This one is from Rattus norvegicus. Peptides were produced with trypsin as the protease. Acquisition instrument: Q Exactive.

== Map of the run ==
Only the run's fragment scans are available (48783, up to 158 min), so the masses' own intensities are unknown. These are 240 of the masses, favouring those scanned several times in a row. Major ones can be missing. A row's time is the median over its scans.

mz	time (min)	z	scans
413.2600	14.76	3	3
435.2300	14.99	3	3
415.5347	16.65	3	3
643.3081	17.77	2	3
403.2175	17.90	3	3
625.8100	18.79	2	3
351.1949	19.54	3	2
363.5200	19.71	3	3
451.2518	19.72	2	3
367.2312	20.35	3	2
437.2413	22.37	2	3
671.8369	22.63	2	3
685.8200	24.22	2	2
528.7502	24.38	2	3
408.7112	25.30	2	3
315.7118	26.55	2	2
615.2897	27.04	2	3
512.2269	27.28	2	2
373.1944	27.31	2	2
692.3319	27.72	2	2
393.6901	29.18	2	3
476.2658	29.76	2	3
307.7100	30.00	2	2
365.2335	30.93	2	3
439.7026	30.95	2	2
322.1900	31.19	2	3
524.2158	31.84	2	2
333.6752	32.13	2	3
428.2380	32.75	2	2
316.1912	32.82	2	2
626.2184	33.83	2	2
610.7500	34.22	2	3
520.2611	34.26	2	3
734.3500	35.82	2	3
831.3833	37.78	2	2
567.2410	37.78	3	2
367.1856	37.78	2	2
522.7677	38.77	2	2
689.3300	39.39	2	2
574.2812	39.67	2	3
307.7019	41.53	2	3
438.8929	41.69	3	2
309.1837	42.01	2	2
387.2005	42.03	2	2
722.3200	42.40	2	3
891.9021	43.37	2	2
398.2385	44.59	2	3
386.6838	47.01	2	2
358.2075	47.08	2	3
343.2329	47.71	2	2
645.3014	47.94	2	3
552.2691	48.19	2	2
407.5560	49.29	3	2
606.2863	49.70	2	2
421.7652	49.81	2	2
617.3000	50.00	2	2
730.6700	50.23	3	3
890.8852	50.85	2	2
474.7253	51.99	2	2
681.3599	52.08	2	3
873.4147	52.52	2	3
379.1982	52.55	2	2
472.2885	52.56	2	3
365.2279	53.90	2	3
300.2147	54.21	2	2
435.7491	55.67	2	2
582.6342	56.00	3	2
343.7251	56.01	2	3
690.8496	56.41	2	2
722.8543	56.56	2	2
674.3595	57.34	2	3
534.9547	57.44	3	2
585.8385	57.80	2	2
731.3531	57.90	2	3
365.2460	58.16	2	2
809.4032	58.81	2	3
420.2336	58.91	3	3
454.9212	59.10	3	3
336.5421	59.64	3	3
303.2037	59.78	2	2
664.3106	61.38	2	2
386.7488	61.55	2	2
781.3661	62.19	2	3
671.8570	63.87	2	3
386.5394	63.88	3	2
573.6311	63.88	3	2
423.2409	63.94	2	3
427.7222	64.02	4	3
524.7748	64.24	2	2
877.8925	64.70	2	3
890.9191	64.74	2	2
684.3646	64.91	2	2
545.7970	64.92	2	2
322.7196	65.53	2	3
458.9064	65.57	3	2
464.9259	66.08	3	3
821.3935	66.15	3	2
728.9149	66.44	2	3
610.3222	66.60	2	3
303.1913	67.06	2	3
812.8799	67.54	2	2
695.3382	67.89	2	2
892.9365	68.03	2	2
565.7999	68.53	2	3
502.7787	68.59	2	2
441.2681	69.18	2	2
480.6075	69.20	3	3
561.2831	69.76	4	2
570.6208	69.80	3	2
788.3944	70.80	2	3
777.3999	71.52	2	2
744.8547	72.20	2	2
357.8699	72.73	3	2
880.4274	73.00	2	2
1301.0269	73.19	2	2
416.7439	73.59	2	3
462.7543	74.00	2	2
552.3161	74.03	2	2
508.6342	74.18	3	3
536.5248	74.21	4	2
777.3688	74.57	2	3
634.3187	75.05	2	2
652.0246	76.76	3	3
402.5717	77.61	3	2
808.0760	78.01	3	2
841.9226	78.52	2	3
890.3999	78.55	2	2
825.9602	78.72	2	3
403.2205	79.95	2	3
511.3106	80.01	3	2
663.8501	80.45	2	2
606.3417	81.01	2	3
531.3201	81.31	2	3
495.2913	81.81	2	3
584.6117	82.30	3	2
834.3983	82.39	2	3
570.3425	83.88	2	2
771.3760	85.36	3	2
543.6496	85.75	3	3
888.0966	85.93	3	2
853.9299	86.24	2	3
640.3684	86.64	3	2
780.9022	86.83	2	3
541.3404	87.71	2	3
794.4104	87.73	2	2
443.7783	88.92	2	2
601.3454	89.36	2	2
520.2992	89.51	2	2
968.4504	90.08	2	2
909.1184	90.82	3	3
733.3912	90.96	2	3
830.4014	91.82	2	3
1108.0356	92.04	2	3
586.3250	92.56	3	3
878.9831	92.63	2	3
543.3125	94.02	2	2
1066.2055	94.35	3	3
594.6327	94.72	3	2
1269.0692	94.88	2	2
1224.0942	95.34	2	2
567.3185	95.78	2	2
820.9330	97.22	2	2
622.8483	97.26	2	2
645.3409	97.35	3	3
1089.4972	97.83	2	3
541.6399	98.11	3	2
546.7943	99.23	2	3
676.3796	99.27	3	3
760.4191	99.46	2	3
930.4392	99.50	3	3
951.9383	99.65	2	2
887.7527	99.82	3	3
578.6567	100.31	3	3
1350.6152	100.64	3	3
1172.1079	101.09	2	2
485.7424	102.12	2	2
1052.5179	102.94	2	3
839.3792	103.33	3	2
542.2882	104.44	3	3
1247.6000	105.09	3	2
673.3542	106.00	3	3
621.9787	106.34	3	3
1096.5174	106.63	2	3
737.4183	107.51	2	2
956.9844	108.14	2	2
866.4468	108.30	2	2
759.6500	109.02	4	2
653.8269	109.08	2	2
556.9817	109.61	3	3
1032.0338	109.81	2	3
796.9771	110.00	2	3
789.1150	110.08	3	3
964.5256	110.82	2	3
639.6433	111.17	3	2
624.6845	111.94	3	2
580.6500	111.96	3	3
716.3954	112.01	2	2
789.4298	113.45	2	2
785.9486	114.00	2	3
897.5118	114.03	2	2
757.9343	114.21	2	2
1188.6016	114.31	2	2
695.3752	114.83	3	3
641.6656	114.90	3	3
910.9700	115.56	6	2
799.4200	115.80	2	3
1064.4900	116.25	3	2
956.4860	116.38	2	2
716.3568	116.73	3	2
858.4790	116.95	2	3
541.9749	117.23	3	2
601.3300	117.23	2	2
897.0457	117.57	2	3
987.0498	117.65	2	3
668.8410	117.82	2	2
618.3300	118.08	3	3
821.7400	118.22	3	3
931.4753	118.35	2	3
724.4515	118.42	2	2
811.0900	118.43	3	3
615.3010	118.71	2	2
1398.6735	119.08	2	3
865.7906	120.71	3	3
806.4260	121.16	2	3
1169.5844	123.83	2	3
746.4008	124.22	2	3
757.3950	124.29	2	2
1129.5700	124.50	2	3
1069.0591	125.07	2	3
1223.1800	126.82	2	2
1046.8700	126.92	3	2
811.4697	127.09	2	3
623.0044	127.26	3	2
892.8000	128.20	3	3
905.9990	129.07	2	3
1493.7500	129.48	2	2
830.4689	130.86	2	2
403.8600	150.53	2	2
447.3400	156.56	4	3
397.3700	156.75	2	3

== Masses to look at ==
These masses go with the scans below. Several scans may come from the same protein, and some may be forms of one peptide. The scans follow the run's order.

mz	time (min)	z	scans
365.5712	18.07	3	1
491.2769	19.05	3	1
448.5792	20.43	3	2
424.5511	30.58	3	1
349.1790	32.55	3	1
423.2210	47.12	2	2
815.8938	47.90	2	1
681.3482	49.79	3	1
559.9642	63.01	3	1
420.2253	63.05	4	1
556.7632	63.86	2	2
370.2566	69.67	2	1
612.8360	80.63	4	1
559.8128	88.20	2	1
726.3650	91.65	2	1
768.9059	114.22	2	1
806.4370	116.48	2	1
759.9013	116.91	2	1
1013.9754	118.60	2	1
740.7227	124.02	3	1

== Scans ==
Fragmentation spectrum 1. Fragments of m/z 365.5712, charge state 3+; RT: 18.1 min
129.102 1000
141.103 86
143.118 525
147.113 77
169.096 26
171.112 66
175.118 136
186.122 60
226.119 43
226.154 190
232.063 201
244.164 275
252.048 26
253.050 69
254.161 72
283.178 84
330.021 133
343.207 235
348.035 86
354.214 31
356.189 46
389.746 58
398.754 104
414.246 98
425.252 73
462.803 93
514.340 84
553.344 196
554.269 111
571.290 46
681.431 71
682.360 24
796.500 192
Shortlist:
#1 KVAVVRTPPK - fairly confident, 90%
From: Microtubule-associated protein tau (Mapt, P19332)
Ions assigned:
* 129.102 = y1-H2O
* 244.164 = y2
* 796.500 = y7
* 226.154 = y2-H2O
* 398.754 = y7^2
* 141.103 = b3-H2O^2
* 147.113 = y1
* 171.112 = y3^2
* 389.746 = y7-H2O^2
Another precursor seems to contribute: RPQGDKAPAR (3+), giving y1 175.118, b2 254.161, y3 343.207, y4 414.246, b5 554.269, b6 682.360

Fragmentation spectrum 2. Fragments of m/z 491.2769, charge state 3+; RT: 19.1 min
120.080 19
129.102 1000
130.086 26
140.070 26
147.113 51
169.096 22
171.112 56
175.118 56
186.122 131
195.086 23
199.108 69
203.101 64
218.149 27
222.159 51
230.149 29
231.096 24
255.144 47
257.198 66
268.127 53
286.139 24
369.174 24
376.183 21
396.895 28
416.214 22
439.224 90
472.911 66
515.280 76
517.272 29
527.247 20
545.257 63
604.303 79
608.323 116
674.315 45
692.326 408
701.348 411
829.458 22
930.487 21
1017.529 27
Shortlist:
#1 KKPTSTKPSSSAPR - confident, 99%
From: Microtubule-associated protein 4 (Map4, Q5M7W5)
Ions assigned:
* 129.102 = b2^2
* 701.348 = y7
* 608.323 = y12^2
* 604.303 = y6
* 515.280 = int(PTSTK)
* 199.108 = int(PT)
* 257.198 = b2
* 175.118 = y1
* 171.112 = int(PT-CO)
* 268.127 = int(PTS-H2O)
* 255.144 = y2-NH3
* 517.272 = y5
* 230.149 = int(TK)
* 1017.529 = y10
* 286.139 = int(PTS)
* 829.458 = y8
* 169.096 = int(AP)
* 930.487 = y9
* 527.247 = int(PSSSAP)

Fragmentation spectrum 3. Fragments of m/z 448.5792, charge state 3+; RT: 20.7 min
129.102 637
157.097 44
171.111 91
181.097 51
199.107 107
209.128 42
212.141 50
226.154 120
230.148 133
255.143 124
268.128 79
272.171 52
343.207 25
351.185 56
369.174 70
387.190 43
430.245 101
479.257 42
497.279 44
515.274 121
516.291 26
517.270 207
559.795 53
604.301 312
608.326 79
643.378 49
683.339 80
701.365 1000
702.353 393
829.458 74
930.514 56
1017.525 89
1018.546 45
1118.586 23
Against scan 2, the neutral mass is about 128.09 Da lighter. Shared peaks include scan 2's y5, y6, y7, y8, y10 and y12^2.
Shortlist:
#1 KPTSTKPSSSAPR - confident, 99%
From: Microtubule-associated protein 4 (Map4, Q5M7W5)
Ions assigned:
* 701.365 = y7
* 604.301 = y6
* 517.270 = y5
* 230.148 = int(TK)
* 255.143 = y2-NH3
* 515.274 = b5
* 226.154 = b2
* 199.107 = b4-NH3^2
* 430.245 = y4
* 1017.525 = y10
* 683.339 = y7-H2O
* 608.326 = y12^2
* 829.458 = y8
* 351.185 = y7^2
* 930.514 = y9
* 559.795 = y11^2
* 272.171 = y2
* 212.141 = int(TK-H2O)
* 643.378 = b6
* 497.279 = b5-H2O
* 387.190 = int(PTST)
* 209.128 = b2-NH3
* 343.207 = y3
* 1118.586 = y11

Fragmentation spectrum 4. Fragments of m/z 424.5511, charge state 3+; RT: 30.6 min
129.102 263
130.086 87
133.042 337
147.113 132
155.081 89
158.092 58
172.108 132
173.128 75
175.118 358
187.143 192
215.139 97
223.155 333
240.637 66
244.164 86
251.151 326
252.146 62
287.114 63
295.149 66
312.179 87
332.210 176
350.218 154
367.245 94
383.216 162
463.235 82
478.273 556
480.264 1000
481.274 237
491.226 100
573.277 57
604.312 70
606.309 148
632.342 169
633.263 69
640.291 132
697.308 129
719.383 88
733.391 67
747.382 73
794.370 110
Shortlist:
#1 HIVQPGC[Carbamidomethyl]PAHR - confident, 99%
From: Dephospho-CoA kinase domain-containing protein (Dcakd, Q6AY55)
Ions assigned:
* 480.264 = y4
* 478.273 = b4
* 175.118 = y1
* 133.042 = immonium C(cam)
* 223.155 = a2
* 251.151 = b2
* 332.210 = b3-H2O
* 632.342 = b6
* 383.216 = y3
* 350.218 = b3
* 640.291 = y5
* 697.308 = y6
* 794.370 = y7
* 155.081 = int(PG)
* 312.179 = y2
* 463.235 = y4-NH3
* 295.149 = y2-NH3
* 240.637 = y4^2
* 158.092 = y1-NH3

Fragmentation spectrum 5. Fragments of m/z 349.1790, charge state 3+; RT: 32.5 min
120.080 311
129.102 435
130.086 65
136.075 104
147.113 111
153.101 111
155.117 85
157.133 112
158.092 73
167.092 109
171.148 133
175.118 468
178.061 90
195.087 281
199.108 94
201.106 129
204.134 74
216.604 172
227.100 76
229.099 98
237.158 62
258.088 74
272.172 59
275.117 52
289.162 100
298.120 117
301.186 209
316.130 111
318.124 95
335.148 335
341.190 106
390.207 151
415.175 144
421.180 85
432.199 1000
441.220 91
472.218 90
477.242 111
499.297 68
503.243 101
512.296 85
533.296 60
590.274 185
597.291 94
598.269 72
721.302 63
Shortlist:
#1 VKPMSAPC[Carbamidomethyl]R - confident, 98%
From: Microtubule-associated protein 4 (Map4, Q5M7W5)
Ions assigned:
* 432.199 = y3
* 175.118 = y1
* 335.148 = y2
* 590.274 = y5
* 216.604 = y3^2
* 415.175 = y3-NH3
* 298.120 = int(PMS-H2O)
* 316.130 = int(PMS)
* 503.243 = y4
* 318.124 = y2-NH3
* 158.092 = y1-NH3
* 721.302 = y6

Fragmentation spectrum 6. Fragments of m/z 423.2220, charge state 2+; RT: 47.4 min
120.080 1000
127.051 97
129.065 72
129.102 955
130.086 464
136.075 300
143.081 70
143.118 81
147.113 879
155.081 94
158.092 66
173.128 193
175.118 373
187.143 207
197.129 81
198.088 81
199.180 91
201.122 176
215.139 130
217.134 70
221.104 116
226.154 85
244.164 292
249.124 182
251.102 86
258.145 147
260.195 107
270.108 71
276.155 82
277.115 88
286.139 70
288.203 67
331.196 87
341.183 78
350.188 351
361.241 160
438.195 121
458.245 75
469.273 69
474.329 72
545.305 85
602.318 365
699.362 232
Shortlist:
#1 KEQESPK - fairly confident, 95%
From: Phosphatidylinositol 3,4,5-trisphosphate 5-phosphatase 1 (Inpp5d, P97573)
Ions assigned:
* 129.102 = y1-H2O
* 147.113 = y1
* 130.086 = y1-NH3
* 244.164 = y2
* 249.124 = b4-H2O^2
* 258.145 = b2
* 331.196 = y3
* 226.154 = y2-H2O
* 286.139 = y5-NH3^2

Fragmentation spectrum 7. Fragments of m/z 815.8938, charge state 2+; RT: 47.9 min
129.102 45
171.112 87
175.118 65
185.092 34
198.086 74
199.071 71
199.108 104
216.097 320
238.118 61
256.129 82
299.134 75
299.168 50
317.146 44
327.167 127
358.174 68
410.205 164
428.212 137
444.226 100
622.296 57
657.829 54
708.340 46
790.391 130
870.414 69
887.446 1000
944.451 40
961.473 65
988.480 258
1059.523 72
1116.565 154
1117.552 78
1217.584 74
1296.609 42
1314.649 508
Shortlist:
#1 NTTPTGATPPAGMASTR - confident, 99%
From: Microtubule-associated protein 4 (Map4, Q5M7W5)
Ions assigned:
* 887.446 = y9
* 1314.649 = y14
* 216.097 = b2
* 988.480 = y10
* 1116.565 = y12
* 428.212 = int(PTGAT)
* 790.391 = y8
* 327.167 = int(PTGA)
* 199.108 = int(TP)
* 444.226 = y9^2
* 171.112 = int(TP-CO)
* 256.129 = int(PTG)
* 299.134 = b3-H2O
* 1217.584 = y13
* 198.086 = b2-H2O
* 1059.523 = y11
* 199.071 = b2-NH3
* 870.414 = y9-NH3
* 175.118 = y1
* 238.118 = int(PTG-H2O)
* 622.296 = y6
* 657.829 = y14^2
* 708.340 = y15^2
* 317.146 = b3

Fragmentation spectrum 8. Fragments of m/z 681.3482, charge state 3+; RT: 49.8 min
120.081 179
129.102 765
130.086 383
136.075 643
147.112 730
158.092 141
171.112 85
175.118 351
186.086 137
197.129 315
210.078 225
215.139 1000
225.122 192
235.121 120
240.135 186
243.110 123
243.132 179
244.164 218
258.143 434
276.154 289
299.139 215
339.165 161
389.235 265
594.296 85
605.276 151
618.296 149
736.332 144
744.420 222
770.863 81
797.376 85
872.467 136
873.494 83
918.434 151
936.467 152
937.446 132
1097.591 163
Shortlist:
#1 EINQHNISPHQGNAILEK - confident, 99%
From: Sodium/hydrogen exchanger 9 (Slc9a9, D4A7H1)
Ions assigned:
* 215.139 = a2
* 129.102 = y1-H2O
* 147.112 = y1
* 258.143 = y2-H2O
* 130.086 = y1-NH3
* 276.154 = y2
* 389.235 = y3
* 744.420 = y7
* 225.122 = b2-H2O
* 243.132 = b2
* 339.165 = b3-H2O
* 936.467 = b8
* 918.434 = b8-H2O
* 605.276 = b5-NH3
* 736.332 = b6
* 158.092 = int(QG-CO)
* 186.086 = int(QG)
* 872.467 = y8
* 770.863 = b14^2

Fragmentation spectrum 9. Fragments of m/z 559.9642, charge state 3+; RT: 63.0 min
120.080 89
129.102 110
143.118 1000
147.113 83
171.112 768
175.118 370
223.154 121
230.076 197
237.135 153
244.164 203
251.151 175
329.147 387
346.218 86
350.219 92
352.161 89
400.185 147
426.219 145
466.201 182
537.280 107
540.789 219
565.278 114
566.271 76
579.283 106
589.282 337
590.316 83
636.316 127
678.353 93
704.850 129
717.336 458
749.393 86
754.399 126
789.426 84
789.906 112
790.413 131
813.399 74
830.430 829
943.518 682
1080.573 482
Shortlist:
#1 VAVNDVHLLQYNHR - confident, 99%
From: Galectin-3 (Lgals3, P08699)
Ions assigned:
* 143.118 = a2
* 830.430 = y6
* 171.112 = b2
* 943.518 = y7
* 1080.573 = y8
* 717.336 = y5
* 329.147 = int(VND)
* 175.118 = y1
* 589.282 = y4
* 540.789 = y8^2
* 230.076 = int(ND)
* 466.201 = int(NDVH)
* 251.151 = int(HL)
* 237.135 = int(VH)
* 426.219 = y3
* 790.413 = y13^2 M+1
* 704.850 = y11^2
* 754.399 = y12^2
* 223.154 = int(HL-CO)
* 789.906 = y13^2
* 350.219 = int(VHL)
* 352.161 = int(DVH)
* 590.316 = y9^2
* 813.399 = y6-NH3

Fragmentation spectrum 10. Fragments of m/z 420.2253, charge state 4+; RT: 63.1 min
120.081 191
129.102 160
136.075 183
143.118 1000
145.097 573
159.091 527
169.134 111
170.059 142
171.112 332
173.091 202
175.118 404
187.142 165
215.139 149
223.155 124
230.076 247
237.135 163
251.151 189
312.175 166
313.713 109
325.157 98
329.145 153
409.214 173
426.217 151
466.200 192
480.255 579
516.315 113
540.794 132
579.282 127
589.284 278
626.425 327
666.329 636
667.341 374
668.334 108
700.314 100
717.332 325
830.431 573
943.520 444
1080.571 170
Same neutral mass as scan 9, in a different charge state and at about the same time. Recurring here: scan 9's y1, y3, y4, y5, y6, y7, y8 and y8^2.
Shortlist:
#1 VAVNDVHLLQYNHR - confident, 99%
From: Galectin-3 (Lgals3, P08699)
Ions assigned:
* 143.118 = a2
* 830.431 = y6
* 943.520 = y7
* 175.118 = y1
* 171.112 = b2
* 717.332 = y5
* 589.284 = y4
* 230.076 = int(ND)
* 466.200 = int(NDVH)
* 251.151 = int(HL)
* 136.075 = immonium Y
* 1080.571 = y8
* 312.175 = y2
* 237.135 = int(VH)
* 329.145 = int(VND)
* 426.217 = y3
* 540.794 = y8^2
* 223.155 = int(HL-CO)
* 700.314 = y5-NH3

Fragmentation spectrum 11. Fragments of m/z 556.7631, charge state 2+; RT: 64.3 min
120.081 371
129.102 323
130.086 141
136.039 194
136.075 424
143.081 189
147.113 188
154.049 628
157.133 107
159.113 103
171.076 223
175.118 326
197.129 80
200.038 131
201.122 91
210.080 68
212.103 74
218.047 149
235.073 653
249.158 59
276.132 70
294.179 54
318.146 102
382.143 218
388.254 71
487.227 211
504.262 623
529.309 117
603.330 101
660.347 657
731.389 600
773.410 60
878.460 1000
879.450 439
Shortlist:
#1 SM[Oxidation]FAGVPTMR - confident, 99%
From: Surfeit locus protein 1 (Surf4, A0A8L2UMZ7)
Ions assigned:
* 878.460 = y8
* 660.347 = y6
* 235.073 = b2
* 504.262 = y4
* 731.389 = y7
* 120.081 = immonium F
* 175.118 = y1
* 171.076 = b2-CH4SO
* 382.143 = b3
* 487.227 = y4-NH3
* 318.146 = b3-CH4SO
* 603.330 = y5
* 197.129 = int(VP)

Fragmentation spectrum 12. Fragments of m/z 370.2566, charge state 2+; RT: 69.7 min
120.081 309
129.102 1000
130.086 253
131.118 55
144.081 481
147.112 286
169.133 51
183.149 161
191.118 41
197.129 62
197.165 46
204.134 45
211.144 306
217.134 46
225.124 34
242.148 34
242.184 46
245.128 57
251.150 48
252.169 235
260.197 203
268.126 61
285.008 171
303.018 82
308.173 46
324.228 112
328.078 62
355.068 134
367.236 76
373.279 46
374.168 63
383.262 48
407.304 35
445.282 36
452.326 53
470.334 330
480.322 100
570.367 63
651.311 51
Shortlist:
#1 VLGPLLK - fairly confident, 90%
From: a variant or close relative of Surfeit locus protein 1 (Surf4, A0A8L2UMZ7)
Ions assigned:
* 129.102 = y1-H2O
* 470.334 = y4
* 147.112 = y1
* 130.086 = y1-NH3
* 252.169 = b3-H2O
* 260.197 = y2
* 324.228 = int(PLL)
* 480.322 = b5
* 367.236 = b4
* 452.326 = y4-H2O
* 242.184 = a3
* 373.279 = y3

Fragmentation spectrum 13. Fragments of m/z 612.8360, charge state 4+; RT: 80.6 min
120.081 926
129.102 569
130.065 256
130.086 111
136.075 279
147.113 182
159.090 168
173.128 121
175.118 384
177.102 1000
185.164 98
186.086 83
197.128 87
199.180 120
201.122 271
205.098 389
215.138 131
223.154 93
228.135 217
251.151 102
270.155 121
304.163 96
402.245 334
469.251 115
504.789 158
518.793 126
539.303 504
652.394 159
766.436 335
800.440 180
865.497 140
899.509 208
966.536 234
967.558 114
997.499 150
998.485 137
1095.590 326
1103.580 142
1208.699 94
Shortlist:
#1 GFVQIRPTFGHLETVNLHQVR - confident, 99%
From: Platelet-derived growth factor receptor alpha (Pdgfra, P20786)
Ions assigned:
* 177.102 = a2
* 120.081 = immonium F
* 539.303 = y4
* 205.098 = b2
* 175.118 = y1
* 766.436 = y6
* 402.245 = y3
* 1095.590 = y9
* 201.122 = int(TV)
* 966.536 = y8
* 228.135 = int(VQ)
* 899.509 = b8
* 652.394 = y5
* 1103.580 = b10
* 865.497 = y7
* 173.128 = int(TV-CO)
* 270.155 = y4^2
* 251.151 = int(HL)
* 304.163 = b3
* 223.154 = int(HL-CO)

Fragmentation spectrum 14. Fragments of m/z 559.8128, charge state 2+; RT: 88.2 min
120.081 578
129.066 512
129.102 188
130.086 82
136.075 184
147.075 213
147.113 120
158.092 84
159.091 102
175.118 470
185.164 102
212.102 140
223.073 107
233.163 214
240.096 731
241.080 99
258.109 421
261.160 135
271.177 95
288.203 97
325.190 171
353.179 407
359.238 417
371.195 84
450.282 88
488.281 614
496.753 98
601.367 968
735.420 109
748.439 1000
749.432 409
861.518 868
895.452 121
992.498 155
Shortlist:
#1 EQLFLEAIR - confident, 99%
From: IgG receptor FcRn large subunit p51 (Fcgrt, P13599)
Ions assigned:
* 748.439 = y6
* 601.367 = y5
* 861.518 = y7
* 240.096 = b2-H2O
* 488.281 = y4
* 120.081 = immonium F
* 175.118 = y1
* 258.109 = b2
* 359.238 = y3
* 353.179 = b3-H2O
* 233.163 = int(LF-CO)
* 261.160 = int(LF)
* 241.080 = b2-NH3
* 288.203 = y2
* 271.177 = y2-NH3
* 158.092 = y1-NH3
* 371.195 = b3

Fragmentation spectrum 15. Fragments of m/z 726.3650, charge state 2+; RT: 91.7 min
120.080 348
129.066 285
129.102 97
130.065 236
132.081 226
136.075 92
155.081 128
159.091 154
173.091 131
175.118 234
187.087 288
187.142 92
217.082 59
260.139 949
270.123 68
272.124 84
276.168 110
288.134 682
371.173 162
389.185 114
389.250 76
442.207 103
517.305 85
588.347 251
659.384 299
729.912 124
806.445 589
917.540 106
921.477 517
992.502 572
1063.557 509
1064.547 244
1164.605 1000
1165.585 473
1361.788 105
Shortlist:
#1 TWTAADFAAQITR - confident, 99%
From: RCG60999, isoform CRA_a (rCG_60999, A6JJH0)
Ions assigned:
* 1164.605 = y11
* 260.139 = a2
* 288.134 = b2
* 806.445 = y7
* 992.502 = y9
* 921.477 = y8
* 1063.557 = y10
* 120.080 = immonium F
* 659.384 = y6
* 588.347 = y5
* 175.118 = y1
* 371.173 = b3-H2O
* 159.091 = immonium W
* 173.091 = int(TA)
* 155.081 = int(TA-H2O)
* 389.185 = b3
* 276.168 = y2
* 442.207 = b4-H2O
* 517.305 = y4
* 389.250 = y3
* 270.123 = b2-H2O

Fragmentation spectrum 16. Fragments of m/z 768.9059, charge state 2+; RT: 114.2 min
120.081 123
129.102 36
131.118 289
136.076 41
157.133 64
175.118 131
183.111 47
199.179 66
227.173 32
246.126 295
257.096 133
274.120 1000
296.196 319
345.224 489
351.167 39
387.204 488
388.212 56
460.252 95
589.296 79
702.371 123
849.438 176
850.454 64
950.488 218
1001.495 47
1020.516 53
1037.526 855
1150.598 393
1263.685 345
Shortlist:
#1 LC[Carbamidomethyl]LISTFLEDGIR - confident, 99%
From: Surfeit locus protein 1 (Surf4, A0A8L2UMZ7)
Ions assigned:
* 274.120 = b2
* 1037.526 = y9
* 345.224 = y3
* 387.204 = b3
* 1150.598 = y10
* 1263.685 = y11
* 246.126 = a2
* 950.488 = y8
* 849.438 = y7
* 175.118 = y1
* 120.081 = immonium F
* 702.371 = y6
* 460.252 = y4
* 589.296 = y5
* 199.179 = int(LI-CO)
* 227.173 = int(LI)

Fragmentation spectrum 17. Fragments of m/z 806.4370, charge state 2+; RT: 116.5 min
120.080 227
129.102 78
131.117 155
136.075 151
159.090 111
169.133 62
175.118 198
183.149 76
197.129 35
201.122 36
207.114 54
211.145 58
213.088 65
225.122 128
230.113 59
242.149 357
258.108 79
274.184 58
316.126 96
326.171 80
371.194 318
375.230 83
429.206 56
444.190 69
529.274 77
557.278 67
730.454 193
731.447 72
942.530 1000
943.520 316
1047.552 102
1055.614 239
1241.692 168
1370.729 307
Shortlist:
#1 LQEWLPDLLETVR - confident, 99%
From: Conserved oligomeric Golgi complex subunit 2 (Cog2, A6KJ08)
Ions assigned:
* 942.530 = y8
* 242.149 = b2
* 371.194 = b3
* 1370.729 = y11
* 1055.614 = y9
* 175.118 = y1
* 730.454 = y6
* 1241.692 = y10
* 225.122 = b2-NH3
* 159.090 = immonium W
* 375.230 = y3
* 326.171 = int(LPD)
* 258.108 = int(QE)
* 529.274 = a4
* 183.149 = int(LP-CO)
* 444.190 = int(QEW)
* 557.278 = b4
* 213.088 = int(PD)
* 230.113 = int(QE-CO)
* 211.145 = int(LP)
* 274.184 = y2
* 201.122 = int(TV)

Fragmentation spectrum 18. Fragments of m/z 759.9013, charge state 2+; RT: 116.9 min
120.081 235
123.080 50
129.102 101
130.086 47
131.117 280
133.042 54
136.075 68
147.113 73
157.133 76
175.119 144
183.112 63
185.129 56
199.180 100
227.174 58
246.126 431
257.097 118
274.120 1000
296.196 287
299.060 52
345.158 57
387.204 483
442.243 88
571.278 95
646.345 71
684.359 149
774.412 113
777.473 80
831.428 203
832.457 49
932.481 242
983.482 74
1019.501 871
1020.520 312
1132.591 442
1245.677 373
Against scan 16, the neutral mass is about 18.01 Da lighter. Shared peaks include scan 16's b2, b3 and y1. Shifted by that mass: scan 16's y4 to 442.243, y5 to 571.278, y6 to 684.359, y7 to 831.428, y8 to 932.481.
Shortlist:
#1 LC[Carbamidomethyl]LISTFLED[Dehydrated]GIR - fairly confident, 85%
From: Surfeit locus protein 1 (Surf4, A0A8L2UMZ7)
Ions assigned:
* 274.120 = b2
* 1019.501 = y9
* 387.204 = b3
* 1132.591 = y10
* 246.126 = a2
* 1245.677 = y11
* 932.481 = y8
* 120.081 = immonium F
* 831.428 = y7
* 684.359 = y6
* 175.119 = y1
* 199.180 = int(LI-CO)
* 571.278 = y5
* 442.243 = y4
* 227.174 = int(LI)
* 133.042 = immonium C(cam)

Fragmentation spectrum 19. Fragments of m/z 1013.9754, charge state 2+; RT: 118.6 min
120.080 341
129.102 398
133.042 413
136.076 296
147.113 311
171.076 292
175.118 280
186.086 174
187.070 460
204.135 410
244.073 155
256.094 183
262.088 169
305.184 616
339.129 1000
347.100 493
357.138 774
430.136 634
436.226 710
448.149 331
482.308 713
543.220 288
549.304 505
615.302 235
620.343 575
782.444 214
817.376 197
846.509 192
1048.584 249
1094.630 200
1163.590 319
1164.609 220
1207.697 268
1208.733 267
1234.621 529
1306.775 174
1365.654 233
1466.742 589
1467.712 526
Shortlist:
#1 ADC[Carbamidomethyl]TITMADSDLLALMTGK - confident, 99%
From: Sterol carrier protein 2 (Scp2, P11915)
Ions assigned:
* 436.226 = y4
* 430.136 = b4-H2O
* 305.184 = y3
* 1466.742 = y14
* 620.343 = y6
* 1234.621 = y12
* 549.304 = y5
* 347.100 = b3
* 187.070 = b2
* 133.042 = immonium C(cam)
* 204.135 = y2
* 129.102 = y1-H2O
* 448.149 = b4
* 1163.590 = y11
* 147.113 = y1
* 543.220 = b5-H2O
* 1048.584 = y10
* 1365.654 = y13
* 846.509 = y8

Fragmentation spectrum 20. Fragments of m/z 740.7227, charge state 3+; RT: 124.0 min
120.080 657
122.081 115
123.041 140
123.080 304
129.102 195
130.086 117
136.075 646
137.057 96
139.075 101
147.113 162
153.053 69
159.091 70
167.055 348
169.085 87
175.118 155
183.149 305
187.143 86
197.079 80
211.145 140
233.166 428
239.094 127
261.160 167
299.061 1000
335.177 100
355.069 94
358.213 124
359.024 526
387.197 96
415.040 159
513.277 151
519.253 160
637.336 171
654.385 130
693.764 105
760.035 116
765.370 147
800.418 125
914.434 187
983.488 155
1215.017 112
Shortlist:
#1 HAFPLAYNLPLFAFVNEEK - tentative, 50%
From: Myotubularin (Mtm1, Q6AXQ4), if the peptide is right
Ions assigned:
* 120.080 = immonium F
* 136.075 = immonium Y
* 129.102 = y1-H2O
* 914.434 = b8
* 637.336 = b6
* 147.113 = y1
* 983.488 = y8
* 765.370 = y6
* 800.418 = b7
* 358.213 = int(FPL)
* 130.086 = y1-NH3

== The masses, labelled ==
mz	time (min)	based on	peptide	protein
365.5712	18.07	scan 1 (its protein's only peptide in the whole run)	KVAVVRTPPK	Mapt (rests on one peptide)
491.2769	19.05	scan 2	KKPTSTKPSSSAPR	Map4
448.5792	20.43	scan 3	KPTSTKPSSSAPR	Map4
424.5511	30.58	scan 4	HIVQPGC[Carbamidomethyl]PAHR	Dcakd
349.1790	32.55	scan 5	VKPMSAPC[Carbamidomethyl]R	Map4
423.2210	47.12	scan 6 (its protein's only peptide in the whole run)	KEQESPK	Inpp5d (rests on one peptide)
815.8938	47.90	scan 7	NTTPTGATPPAGMASTR	Map4
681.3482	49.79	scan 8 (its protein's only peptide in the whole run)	EINQHNISPHQGNAILEK	Slc9a9 (rests on one peptide)
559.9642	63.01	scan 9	VAVNDVHLLQYNHR	Lgals3
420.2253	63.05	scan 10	VAVNDVHLLQYNHR	Lgals3
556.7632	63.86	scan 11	SM[Oxidation]FAGVPTMR	Surf4
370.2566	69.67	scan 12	VLGPLLK	a variant or close relative of Surf4
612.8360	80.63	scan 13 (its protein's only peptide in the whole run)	GFVQIRPTFGHLETVNLHQVR	Pdgfra (rests on one peptide)
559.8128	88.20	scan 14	EQLFLEAIR	Fcgrt
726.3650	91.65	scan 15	TWTAADFAAQITR	RCG60999, isoform CRA_a (A6JJH0)
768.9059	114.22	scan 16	LC[Carbamidomethyl]LISTFLEDGIR	Surf4
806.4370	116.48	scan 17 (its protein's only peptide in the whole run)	LQEWLPDLLETVR	Cog2 (rests on one peptide)
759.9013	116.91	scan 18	LC[Carbamidomethyl]LISTFLED[Dehydrated]GIR	Surf4
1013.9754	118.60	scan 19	ADC[Carbamidomethyl]TITMADSDLLALMTGK	Scp2
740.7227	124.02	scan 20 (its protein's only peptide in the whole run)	HAFPLAYNLPLFAFVNEEK (uncertain)	Mtm1, if the peptide is right (rests on one peptide)

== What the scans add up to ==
- Scans 2, 3, 5 and 7: 4 peptides of Microtubule-associated protein 4 (Map4, Q5M7W5). These scans cover residues 846-871 and 880-893 of its 1057 residues.
- Scans 11, 12, 16 and 18: 3 peptides of Surfeit locus protein 1 (Surf4, A0A8L2UMZ7) or of its close relatives.